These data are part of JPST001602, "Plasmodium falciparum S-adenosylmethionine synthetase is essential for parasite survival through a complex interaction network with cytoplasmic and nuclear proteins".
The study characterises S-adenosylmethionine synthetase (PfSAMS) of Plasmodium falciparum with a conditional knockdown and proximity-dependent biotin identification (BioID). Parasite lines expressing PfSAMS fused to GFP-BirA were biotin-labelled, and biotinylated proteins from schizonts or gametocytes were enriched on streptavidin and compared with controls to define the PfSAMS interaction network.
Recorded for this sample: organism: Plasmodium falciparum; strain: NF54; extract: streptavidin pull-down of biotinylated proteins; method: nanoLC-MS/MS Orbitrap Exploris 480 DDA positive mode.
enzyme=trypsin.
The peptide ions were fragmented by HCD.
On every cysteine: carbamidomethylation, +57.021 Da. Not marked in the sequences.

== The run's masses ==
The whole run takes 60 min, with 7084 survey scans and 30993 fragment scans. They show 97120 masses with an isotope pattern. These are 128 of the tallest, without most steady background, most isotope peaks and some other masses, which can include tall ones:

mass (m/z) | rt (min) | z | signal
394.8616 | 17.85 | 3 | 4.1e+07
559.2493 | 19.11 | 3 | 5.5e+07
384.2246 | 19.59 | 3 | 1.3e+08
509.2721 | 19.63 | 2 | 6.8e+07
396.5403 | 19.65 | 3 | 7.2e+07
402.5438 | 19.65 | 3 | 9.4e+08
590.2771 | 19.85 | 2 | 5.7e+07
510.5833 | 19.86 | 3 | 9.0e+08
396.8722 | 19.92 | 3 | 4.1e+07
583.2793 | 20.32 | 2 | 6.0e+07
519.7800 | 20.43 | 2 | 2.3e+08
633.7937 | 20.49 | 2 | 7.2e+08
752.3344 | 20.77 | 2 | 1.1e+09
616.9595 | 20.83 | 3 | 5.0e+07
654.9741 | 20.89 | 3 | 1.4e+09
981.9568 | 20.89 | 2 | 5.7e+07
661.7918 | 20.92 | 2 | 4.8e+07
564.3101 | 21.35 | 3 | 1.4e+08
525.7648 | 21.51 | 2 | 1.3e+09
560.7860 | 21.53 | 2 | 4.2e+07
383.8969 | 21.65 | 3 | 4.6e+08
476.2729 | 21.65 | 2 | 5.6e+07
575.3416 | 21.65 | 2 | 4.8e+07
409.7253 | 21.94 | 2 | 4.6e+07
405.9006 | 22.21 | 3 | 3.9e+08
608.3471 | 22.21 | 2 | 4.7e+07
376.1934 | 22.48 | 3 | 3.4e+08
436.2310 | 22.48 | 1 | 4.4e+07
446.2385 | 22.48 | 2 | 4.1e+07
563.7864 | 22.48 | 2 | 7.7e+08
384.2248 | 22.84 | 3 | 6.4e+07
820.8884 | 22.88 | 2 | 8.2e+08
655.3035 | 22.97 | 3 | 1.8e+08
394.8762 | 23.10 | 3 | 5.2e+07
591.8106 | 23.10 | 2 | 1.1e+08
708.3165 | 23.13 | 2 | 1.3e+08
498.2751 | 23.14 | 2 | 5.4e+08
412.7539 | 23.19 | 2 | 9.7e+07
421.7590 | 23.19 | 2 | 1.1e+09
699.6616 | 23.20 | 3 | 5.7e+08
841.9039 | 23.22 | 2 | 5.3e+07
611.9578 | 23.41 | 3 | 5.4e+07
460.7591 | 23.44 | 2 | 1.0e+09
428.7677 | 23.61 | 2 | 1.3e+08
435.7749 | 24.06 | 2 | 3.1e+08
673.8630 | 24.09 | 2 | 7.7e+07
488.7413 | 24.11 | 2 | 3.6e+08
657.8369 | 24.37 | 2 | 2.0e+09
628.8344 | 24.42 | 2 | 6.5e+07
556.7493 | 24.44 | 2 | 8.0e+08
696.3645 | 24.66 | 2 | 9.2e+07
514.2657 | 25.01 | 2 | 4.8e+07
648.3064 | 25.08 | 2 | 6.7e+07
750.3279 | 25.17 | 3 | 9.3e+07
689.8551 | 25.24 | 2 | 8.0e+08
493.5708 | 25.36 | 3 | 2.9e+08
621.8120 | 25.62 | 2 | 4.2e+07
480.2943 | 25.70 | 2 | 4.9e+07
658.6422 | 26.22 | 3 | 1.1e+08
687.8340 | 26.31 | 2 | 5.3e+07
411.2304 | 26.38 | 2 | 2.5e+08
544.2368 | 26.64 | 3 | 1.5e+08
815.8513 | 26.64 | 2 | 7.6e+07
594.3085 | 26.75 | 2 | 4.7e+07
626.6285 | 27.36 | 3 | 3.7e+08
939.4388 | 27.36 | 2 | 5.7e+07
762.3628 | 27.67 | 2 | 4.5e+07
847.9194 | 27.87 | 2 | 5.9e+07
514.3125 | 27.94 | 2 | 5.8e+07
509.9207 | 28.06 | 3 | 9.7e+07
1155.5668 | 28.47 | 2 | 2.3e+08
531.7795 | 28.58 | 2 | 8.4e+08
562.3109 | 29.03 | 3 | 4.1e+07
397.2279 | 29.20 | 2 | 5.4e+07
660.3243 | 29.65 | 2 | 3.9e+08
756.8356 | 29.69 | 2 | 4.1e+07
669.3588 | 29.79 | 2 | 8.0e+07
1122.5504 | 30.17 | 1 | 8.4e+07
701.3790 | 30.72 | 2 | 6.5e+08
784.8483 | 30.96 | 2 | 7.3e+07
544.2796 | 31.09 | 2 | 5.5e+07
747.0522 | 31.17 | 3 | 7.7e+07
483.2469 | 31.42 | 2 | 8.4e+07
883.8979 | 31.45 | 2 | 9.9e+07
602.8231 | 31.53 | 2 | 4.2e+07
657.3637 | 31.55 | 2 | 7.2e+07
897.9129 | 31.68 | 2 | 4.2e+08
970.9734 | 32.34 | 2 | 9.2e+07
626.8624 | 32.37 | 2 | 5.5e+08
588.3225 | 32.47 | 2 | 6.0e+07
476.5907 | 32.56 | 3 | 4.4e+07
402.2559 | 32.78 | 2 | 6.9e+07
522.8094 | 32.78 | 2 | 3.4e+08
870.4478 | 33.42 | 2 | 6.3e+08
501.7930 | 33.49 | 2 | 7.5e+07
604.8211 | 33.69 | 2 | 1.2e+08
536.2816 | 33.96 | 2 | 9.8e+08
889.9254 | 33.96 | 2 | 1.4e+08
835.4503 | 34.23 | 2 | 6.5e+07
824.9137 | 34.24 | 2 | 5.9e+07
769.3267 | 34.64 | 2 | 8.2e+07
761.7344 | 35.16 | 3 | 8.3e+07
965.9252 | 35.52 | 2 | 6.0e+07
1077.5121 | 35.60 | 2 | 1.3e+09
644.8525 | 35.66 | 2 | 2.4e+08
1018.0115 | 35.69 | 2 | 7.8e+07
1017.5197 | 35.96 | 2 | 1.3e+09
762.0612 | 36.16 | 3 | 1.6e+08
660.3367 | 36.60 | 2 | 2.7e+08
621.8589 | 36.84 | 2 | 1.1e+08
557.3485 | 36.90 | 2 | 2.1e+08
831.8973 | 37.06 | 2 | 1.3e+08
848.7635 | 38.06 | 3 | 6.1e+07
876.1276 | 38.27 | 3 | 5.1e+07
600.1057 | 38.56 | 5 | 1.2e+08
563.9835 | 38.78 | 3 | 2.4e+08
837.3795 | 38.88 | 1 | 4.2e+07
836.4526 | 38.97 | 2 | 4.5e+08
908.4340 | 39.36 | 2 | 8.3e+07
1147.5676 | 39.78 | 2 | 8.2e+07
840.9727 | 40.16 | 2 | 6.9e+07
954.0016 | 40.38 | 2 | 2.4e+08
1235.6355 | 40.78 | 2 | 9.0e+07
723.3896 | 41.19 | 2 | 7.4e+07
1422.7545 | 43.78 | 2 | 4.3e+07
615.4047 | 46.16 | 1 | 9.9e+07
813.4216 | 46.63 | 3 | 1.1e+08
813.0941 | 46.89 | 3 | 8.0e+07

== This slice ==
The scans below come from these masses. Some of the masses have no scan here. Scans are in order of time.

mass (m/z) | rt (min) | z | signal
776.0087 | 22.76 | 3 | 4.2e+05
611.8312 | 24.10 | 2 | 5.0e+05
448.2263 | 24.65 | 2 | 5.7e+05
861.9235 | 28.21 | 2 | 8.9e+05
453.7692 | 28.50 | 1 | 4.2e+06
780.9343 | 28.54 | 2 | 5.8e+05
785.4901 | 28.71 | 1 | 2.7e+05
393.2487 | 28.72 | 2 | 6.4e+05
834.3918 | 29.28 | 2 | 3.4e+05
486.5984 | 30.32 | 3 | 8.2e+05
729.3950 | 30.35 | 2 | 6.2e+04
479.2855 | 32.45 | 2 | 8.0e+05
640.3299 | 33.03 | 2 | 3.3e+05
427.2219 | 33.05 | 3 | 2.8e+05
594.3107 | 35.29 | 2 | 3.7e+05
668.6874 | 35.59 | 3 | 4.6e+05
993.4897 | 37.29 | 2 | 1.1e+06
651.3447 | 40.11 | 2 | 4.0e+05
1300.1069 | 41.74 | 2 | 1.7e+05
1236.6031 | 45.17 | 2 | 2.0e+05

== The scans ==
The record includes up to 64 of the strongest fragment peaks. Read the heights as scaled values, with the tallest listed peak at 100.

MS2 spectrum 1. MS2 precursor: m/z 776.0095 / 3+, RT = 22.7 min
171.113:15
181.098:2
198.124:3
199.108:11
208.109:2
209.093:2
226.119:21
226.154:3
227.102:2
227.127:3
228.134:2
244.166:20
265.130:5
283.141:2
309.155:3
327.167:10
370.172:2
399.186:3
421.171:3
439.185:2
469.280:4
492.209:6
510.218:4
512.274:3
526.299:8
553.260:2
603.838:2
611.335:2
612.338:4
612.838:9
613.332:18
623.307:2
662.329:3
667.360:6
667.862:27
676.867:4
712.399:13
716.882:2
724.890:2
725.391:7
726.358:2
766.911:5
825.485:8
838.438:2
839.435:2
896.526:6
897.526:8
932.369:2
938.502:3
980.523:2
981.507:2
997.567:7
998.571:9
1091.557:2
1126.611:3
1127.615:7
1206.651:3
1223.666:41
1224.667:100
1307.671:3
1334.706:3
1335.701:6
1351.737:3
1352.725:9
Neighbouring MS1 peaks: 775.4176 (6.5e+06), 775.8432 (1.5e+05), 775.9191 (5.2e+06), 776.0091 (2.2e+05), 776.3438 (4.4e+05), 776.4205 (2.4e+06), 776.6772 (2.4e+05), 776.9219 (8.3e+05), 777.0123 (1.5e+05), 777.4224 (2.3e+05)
Explained peaks:
932.369 → y8
228.134 → b2
What it could be:
1) LNNMNTNHIENVGDDYYGDK | tentative, 60%
2) anything else | tentative, 40%
Likely co-fragmented peptide: TPQPETAIVSGPQPK (2+), giving b2 199.108, y2 244.166, b3 327.167, y4 469.280, y5 526.299, b5 553.260, y6 613.332, y7 712.399, y8 825.485, y9 896.526, y10 997.567, y11 1126.611, y12 1223.666

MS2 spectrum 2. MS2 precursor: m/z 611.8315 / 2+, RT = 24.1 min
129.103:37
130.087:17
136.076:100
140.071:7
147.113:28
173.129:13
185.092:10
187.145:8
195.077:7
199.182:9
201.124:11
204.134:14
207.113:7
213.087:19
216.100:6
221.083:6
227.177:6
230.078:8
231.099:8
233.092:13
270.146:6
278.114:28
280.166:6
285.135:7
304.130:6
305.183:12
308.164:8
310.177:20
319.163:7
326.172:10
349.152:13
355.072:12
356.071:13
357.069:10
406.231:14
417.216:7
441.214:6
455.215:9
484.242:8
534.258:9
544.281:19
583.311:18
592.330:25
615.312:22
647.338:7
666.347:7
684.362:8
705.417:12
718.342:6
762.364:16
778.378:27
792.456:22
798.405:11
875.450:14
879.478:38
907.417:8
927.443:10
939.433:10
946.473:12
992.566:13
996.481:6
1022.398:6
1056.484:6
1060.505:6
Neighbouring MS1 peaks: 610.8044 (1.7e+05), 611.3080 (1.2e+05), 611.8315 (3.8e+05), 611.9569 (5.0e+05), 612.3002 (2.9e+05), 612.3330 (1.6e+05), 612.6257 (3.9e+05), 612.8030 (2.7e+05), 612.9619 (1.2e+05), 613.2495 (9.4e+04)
Explained peaks:
147.113 → y1
204.134 → y2
305.183 → y3
406.231 → y4
592.330 → y6
705.417 → y7
792.456 → y8
879.478 → y9
992.566 → y10
231.099 → b2
129.103 → y1-H2O
130.087 → y1-NH3
213.087 → b2-H2O
326.172 → b3-H2O
What it could be:
1) ETLSSLSVTTGK | confident, 99%

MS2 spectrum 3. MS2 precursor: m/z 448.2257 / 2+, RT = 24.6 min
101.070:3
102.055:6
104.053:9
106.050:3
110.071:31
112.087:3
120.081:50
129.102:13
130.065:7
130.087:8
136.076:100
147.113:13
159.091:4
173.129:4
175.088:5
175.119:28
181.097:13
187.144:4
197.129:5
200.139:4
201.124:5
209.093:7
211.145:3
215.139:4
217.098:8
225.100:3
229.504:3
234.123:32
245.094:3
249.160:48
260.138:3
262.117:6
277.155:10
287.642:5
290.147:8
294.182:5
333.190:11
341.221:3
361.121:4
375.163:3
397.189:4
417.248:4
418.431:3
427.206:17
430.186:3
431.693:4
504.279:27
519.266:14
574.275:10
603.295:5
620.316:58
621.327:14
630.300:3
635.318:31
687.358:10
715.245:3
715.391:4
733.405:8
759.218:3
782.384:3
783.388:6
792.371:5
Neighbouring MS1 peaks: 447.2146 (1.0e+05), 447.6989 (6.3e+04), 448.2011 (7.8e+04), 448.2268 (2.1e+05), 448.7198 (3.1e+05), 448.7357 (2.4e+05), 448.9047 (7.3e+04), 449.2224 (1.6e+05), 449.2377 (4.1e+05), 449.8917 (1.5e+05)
Explained peaks:
175.119 → y1
290.147 → y2
427.206 → y3
574.275 → y4
287.642 → y4(2+)
687.358 → y5
209.093 → b2
181.097 → a2
294.182 → a3
101.070 → Imm-Q
110.071 → Imm-H
112.087 → Imm-R-NH3
120.081 → Imm-F
What it could be:
1) (-17.03)-QPLFHDR | leaning, 80%
2) anything else | doubtful, 20%

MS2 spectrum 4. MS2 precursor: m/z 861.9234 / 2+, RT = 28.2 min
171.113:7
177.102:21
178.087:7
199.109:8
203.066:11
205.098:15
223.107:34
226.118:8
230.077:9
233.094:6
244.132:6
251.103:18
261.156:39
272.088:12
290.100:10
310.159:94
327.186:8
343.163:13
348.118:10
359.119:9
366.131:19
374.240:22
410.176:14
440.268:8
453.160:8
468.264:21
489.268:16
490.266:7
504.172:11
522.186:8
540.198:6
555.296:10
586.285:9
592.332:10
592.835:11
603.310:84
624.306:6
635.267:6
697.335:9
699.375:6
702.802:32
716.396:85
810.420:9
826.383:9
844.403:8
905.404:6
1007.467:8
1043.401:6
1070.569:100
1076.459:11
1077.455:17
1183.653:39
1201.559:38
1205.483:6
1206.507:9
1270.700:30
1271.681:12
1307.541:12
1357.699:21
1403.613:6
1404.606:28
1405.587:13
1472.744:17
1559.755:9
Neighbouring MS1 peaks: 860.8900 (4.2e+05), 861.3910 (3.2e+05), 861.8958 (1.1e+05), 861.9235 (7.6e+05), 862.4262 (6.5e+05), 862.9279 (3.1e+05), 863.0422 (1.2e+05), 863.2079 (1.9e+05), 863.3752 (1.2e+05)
Explained peaks:
261.156 → y2
374.240 → y3
489.268 → y4
603.310 → y5
716.396 → y6
1070.569 → y7
1183.653 → y8
592.332 → y8(2+)
1270.700 → y9
1472.744 → y11
251.103 → b2
366.131 → b3
453.160 → b4
540.198 → b5
244.132 → y2-NH3
586.285 → y5-NH3
699.375 → y6-NH3
233.094 → b2-H2O
348.118 → b3-H2O
522.186 → b5-H2O
635.267 → b6-H2O
223.107 → a2
203.066 → int. SD
230.077 → int. ND
272.088 → int. SDS-H2O
290.100 → int. SDS
343.163 → int. IND
440.268 → int. IK(+226.08)-CO
468.264 → int. IK(+226.08)
555.296 → int. SIK(+226.08)
697.335 → int. K(+226.08)IND
592.835 → y8(2+) iso1
What it could be:
1) YSDSSIK(+226.08)INDLNK | fairly confident, 90%

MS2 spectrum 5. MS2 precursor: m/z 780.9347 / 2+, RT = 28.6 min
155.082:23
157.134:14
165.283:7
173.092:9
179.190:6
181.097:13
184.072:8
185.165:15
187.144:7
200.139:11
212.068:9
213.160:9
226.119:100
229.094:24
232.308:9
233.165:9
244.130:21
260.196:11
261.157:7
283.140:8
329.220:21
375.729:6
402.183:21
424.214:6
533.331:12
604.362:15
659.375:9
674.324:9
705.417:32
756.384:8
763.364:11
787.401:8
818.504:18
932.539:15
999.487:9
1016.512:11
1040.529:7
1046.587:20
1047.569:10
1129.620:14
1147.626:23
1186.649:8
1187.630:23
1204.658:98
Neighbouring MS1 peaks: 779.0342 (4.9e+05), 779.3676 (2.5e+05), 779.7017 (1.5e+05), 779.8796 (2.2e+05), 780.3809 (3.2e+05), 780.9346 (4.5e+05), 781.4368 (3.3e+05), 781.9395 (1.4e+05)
Explained peaks:
260.196 → y2
533.331 → y5
604.362 → y6
705.417 → y7
818.504 → y8
932.539 → y9
1046.587 → y10
1147.626 → y11
1204.658 → y12
659.375 → y13(2+)
173.092 → b2
244.130 → b3
1129.620 → y11-H2O
1186.649 → y12-H2O
1187.630 → y12-NH3
155.082 → b2-H2O
226.119 → b3-H2O
185.165 → int. VL-CO
213.160 → int. VL
229.094 → int. NN
What it could be:
1) ATAIGTNNLTASSVLK | confident, 99%

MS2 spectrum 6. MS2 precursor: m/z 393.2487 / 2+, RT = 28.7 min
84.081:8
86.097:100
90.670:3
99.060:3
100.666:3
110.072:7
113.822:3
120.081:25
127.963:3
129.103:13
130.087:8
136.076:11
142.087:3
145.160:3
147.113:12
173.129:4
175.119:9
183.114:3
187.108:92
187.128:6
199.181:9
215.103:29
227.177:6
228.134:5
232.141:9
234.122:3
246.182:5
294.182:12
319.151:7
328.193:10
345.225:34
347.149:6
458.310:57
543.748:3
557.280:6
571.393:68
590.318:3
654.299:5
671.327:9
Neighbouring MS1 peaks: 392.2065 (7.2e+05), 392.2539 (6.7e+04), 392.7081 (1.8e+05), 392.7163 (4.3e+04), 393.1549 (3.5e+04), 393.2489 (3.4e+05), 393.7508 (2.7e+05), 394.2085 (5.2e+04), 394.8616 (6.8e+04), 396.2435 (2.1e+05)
Explained peaks:
175.119 → y1
232.141 → y2
345.225 → y3
458.310 → y4
571.393 → y5
215.103 → b2
187.108 → a2
199.181 → int. IL-CO
227.177 → int. IL
86.097 → Imm-L/I
What it could be:
1) DVILLGR | confident, 98%

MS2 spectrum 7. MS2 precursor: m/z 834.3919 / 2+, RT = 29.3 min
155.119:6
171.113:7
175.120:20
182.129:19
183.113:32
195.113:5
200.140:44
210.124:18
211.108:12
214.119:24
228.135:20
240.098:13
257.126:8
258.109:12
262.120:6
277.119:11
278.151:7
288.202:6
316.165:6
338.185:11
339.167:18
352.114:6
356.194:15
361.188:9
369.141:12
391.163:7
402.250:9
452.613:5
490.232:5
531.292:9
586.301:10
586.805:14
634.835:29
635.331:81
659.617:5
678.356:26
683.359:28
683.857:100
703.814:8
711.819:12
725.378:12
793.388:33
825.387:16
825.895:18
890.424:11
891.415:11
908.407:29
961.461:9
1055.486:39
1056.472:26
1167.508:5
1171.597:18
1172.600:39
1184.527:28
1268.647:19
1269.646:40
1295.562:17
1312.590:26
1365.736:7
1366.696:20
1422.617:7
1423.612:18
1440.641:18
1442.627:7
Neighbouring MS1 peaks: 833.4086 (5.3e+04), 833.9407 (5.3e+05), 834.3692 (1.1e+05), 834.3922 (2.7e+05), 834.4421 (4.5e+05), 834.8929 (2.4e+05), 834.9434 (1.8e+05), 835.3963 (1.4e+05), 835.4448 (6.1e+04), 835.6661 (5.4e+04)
Explained peaks:
175.120 → y1
288.202 → y2
402.250 → y3
531.292 → y4
678.356 → y5
793.388 → y6
908.407 → y7
1055.486 → y8
1184.527 → y9
1312.590 → y10
1440.641 → y11
228.135 → b2
356.194 → b3
1167.508 → y9-NH3
1295.562 → y10-NH3
1422.617 → y11-H2O
1423.612 → y11-NH3
711.819 → y11-H2O(2+)
210.124 → b2-H2O
211.108 → b2-NH3
338.185 → b3-H2O
339.167 → b3-NH3
200.140 → a2
825.387 → parent-H2O(2+)
391.163 → int. FEN
825.895 → parent-H2O(2+) iso1
What it could be:
1) QVQQEFDDFENIR | confident, 99%

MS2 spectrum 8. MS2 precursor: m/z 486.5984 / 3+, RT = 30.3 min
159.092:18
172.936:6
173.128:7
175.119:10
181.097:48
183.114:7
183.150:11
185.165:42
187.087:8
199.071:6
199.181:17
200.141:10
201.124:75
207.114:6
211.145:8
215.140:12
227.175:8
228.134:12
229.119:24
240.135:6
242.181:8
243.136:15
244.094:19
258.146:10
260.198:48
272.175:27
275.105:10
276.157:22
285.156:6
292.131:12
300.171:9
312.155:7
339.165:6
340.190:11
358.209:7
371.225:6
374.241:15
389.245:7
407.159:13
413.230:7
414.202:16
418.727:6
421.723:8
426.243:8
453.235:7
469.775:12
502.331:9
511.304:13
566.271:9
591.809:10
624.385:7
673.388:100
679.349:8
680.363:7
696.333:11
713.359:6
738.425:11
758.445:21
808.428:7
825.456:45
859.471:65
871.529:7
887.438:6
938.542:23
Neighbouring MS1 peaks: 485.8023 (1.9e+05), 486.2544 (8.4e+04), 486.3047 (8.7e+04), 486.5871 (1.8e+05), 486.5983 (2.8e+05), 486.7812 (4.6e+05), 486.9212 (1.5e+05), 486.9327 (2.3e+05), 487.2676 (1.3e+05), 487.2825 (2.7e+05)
Explained peaks:
260.198 → y2
374.241 → y3
511.304 → y4
624.385 → y5
738.425 → y6
825.456 → y7
413.230 → y7(2+)
938.542 → y8
469.775 → y8(2+)
292.131 → b2
407.159 → b3
808.428 → y7-NH3
275.105 → b2-NH3
What it could be:
1) YQDILSNLHNLK | confident, 99%

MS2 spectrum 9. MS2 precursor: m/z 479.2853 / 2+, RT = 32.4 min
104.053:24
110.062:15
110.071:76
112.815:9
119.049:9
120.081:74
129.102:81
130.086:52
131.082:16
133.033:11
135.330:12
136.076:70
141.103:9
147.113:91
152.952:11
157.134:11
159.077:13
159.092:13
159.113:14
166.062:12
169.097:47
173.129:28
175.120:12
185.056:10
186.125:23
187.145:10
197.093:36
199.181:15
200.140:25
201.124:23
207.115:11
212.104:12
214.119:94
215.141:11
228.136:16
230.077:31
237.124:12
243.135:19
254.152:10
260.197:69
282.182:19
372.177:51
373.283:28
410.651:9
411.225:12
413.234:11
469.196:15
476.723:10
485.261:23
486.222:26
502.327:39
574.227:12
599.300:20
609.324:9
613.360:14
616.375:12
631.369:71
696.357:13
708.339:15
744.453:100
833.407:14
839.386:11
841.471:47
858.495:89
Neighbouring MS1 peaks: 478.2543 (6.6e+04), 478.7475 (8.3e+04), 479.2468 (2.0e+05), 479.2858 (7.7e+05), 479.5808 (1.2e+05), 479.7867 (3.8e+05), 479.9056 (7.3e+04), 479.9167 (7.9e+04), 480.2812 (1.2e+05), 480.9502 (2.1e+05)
Explained peaks:
147.113 → y1
260.197 → y2
373.283 → y3
502.327 → y4
631.369 → y5
744.453 → y6
858.495 → y7
214.119 → b2
129.102 → y1-H2O
130.086 → y1-NH3
613.360 → y5-H2O
841.471 → y7-NH3
197.093 → b2-NH3
186.125 → a2
200.140 → int. NI-CO
215.141 → int. IE-CO
228.136 → int. NI
243.135 → int. IE
372.177 → int. IEE
485.261 → int. IEEL
486.222 → int. NIEE
What it could be:
1) VNIEELIK | confident, 98%

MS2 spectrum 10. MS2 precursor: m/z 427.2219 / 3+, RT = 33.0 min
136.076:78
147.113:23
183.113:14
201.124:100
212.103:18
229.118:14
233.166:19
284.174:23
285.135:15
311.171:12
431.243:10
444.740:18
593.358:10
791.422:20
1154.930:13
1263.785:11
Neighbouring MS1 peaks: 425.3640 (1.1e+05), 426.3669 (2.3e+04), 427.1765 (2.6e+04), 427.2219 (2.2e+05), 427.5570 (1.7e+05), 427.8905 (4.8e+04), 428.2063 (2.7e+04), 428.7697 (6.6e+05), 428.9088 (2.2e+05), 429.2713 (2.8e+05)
Explained peaks:
147.113 → y1
284.174 → y2
431.243 → y3
791.422 → y6
444.740 → y7(2+)
229.118 → b2
201.124 → a2
212.103 → int. PN
285.135 → int. FH
311.171 → int. PNV
136.076 → Imm-Y
What it could be:
1) DLYPNVFFHK | confident, 99%

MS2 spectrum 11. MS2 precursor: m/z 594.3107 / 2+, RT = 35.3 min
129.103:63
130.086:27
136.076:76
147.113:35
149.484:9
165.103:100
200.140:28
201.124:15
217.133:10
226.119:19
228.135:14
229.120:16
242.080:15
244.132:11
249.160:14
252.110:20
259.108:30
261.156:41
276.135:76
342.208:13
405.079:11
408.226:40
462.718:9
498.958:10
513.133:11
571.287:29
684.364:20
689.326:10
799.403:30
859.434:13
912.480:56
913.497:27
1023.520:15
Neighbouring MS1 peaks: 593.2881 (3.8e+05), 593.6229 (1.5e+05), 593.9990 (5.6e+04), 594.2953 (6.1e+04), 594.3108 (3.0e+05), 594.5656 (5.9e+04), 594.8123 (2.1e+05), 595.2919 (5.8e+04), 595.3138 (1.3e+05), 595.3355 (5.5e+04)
Explained peaks:
147.113 → y1
261.156 → y2
408.226 → y3
571.287 → y4
684.364 → y5
799.403 → y6
912.480 → y7
276.135 → b2
129.103 → y1-H2O
130.086 → y1-NH3
244.132 → y2-NH3
1023.520 → y8-NH3
259.108 → b2-NH3
201.124 → int. ID-CO
229.120 → int. ID
136.076 → Imm-Y
What it could be:
1) FQIDIYFNK | confident, 99%

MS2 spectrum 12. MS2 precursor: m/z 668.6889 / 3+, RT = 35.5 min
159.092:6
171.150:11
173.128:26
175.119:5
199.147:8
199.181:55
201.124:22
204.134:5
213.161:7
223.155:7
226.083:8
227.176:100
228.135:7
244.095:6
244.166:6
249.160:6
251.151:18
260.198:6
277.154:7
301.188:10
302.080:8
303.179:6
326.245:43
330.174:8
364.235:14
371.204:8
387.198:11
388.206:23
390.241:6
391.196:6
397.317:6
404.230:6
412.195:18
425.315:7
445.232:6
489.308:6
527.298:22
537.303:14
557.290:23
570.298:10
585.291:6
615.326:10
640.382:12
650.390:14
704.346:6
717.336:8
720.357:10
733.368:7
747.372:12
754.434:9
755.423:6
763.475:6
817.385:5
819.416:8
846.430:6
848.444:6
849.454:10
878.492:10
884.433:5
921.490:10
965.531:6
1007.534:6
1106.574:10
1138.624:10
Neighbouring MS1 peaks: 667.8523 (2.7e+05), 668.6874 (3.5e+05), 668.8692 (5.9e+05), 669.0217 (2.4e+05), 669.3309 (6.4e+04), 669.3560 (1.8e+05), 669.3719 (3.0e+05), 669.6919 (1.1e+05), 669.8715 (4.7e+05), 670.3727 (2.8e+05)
Explained peaks:
260.198 → y2
537.303 → y4
650.390 → y5
763.475 → y6
878.492 → y7
1007.534 → y8
251.151 → b2
364.235 → b3
527.298 → b4
640.382 → b5
754.434 → b6
223.155 → a2
What it could be:
1) HLIYINENEDIINYIK | confident, 99%

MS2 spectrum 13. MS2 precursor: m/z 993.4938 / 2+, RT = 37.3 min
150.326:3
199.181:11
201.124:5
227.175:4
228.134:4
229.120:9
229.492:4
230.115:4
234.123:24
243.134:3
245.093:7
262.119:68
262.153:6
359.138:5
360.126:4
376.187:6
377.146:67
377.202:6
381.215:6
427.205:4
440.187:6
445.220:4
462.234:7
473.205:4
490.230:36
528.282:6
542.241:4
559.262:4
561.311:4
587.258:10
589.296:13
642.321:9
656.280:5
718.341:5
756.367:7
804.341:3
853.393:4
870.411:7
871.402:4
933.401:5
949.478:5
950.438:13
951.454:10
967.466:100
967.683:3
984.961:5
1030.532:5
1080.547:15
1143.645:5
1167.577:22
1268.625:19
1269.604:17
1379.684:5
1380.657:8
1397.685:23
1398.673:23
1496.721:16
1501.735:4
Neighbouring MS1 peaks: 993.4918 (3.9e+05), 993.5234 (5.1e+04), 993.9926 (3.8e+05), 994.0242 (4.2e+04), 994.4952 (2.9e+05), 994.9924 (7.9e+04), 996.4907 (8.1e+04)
Explained peaks:
381.215 → y3
528.282 → y4
642.321 → y5
756.367 → y6
870.411 → y7
967.466 → y8
1080.547 → y9
1167.577 → y10
1268.625 → y11
1397.685 → y12
1496.721 → y13
262.119 → b2
377.146 → b3
490.230 → b4
589.296 → b5
718.341 → b6
853.393 → y7-NH3
950.438 → y8-NH3
1380.657 → y12-NH3
245.093 → b2-NH3
359.138 → b3-H2O
473.205 → b4-NH3
234.123 → a2
462.234 → a4
984.961 → parent-NH3(2+)
201.124 → int. SL
229.120 → int. DL
376.187 → int. FDL
440.187 → int. PNNN
587.258 → int. PNNNF
What it could be:
1) NFDLVETSLPNNNFSFK | fairly confident, 90%

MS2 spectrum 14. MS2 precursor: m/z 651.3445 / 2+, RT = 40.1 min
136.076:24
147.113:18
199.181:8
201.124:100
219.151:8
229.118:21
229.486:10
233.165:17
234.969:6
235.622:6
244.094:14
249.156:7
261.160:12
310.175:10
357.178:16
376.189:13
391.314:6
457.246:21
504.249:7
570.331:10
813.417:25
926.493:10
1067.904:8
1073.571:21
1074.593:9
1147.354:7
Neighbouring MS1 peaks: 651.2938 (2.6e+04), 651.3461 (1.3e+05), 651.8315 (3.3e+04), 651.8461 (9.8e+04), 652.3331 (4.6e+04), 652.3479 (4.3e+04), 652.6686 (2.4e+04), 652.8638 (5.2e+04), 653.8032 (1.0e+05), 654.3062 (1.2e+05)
Explained peaks:
147.113 → y1
310.175 → y2
457.246 → y3
570.331 → y4
813.417 → y6
926.493 → y7
1073.571 → y8
229.118 → b2
376.189 → b3
201.124 → a2
233.165 → int. IF-CO
244.094 → int. NE
261.160 → int. IF
357.178 → int. INE
504.249 → int. FINE
136.076 → Imm-Y
What it could be:
1) DIFINEIFYK | confident, 99%

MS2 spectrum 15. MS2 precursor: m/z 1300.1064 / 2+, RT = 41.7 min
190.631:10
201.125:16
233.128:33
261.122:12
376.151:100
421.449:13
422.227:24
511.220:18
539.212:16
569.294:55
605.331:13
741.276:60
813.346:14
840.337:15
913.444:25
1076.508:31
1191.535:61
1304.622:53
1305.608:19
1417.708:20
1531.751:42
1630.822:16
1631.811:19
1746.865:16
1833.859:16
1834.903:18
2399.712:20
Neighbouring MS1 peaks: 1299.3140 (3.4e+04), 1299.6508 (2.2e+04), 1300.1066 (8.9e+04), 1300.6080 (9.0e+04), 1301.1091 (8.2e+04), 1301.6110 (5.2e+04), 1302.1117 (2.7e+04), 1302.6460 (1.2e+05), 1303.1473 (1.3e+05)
Explained peaks:
422.227 → y4
569.294 → y5
913.444 → y8
1076.508 → y9
1191.535 → y10
1304.622 → y11
1417.708 → y12
1531.751 → y13
1630.822 → y14
201.125 → a2
233.128 → int. PY-CO
261.122 → int. PY
376.151 → int. PYD
539.212 → int. PYDY
741.276 → int. PYDYSD
What it could be:
1) DIPYDYSDVNLIDYNMVFSSTK | fairly confident, 90%

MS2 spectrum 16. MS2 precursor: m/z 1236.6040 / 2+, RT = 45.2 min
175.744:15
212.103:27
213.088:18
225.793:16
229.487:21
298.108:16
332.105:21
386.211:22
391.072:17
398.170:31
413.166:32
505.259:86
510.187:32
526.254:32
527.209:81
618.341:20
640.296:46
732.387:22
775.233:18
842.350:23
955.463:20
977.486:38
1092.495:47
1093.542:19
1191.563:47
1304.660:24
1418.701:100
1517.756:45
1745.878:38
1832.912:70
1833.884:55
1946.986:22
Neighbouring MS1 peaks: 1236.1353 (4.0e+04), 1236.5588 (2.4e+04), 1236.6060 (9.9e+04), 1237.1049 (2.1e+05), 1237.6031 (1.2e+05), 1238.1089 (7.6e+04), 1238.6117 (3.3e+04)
Explained peaks:
505.259 → y4
618.341 → y5
732.387 → y6
977.486 → y8
1092.495 → y9
1191.563 → y10
1304.660 → y11
1418.701 → y12
1517.756 → y13
1745.878 → y15
1832.912 → y16
212.103 → b2
398.170 → b4
527.209 → b5
640.296 → b6
842.350 → b8
386.211 → y3-H2O
510.187 → b5-NH3
213.088 → int. PD
413.166 → int. PDAE
526.254 → int. PDAEI
What it could be:
1) NPDAEISDLVNLVDNMNITQEK | confident, 99%

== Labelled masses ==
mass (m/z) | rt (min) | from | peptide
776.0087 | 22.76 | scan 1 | LNNMNTNHIENVGDDYYGDK (uncertain)
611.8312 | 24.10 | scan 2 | ETLSSLSVTTGK
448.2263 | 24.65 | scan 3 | (-17.03)-QPLFHDR (uncertain)
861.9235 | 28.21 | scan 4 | YSDSSIK(+226.08)INDLNK
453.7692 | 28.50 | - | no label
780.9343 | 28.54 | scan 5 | ATAIGTNNLTASSVLK
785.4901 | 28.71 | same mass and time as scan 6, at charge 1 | DVILLGR
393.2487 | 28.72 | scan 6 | DVILLGR
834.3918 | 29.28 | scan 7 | QVQQEFDDFENIR
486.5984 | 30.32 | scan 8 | YQDILSNLHNLK
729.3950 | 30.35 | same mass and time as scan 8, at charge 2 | YQDILSNLHNLK
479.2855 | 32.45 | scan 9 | VNIEELIK
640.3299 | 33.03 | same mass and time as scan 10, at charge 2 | DLYPNVFFHK
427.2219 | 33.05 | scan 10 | DLYPNVFFHK
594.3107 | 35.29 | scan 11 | FQIDIYFNK
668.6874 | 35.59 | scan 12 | HLIYINENEDIINYIK
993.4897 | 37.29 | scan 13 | NFDLVETSLPNNNFSFK
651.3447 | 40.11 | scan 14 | DIFINEIFYK
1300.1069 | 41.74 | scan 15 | DIPYDYSDVNLIDYNMVFSSTK
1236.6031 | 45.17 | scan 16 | NPDAEISDLVNLVDNMNITQEK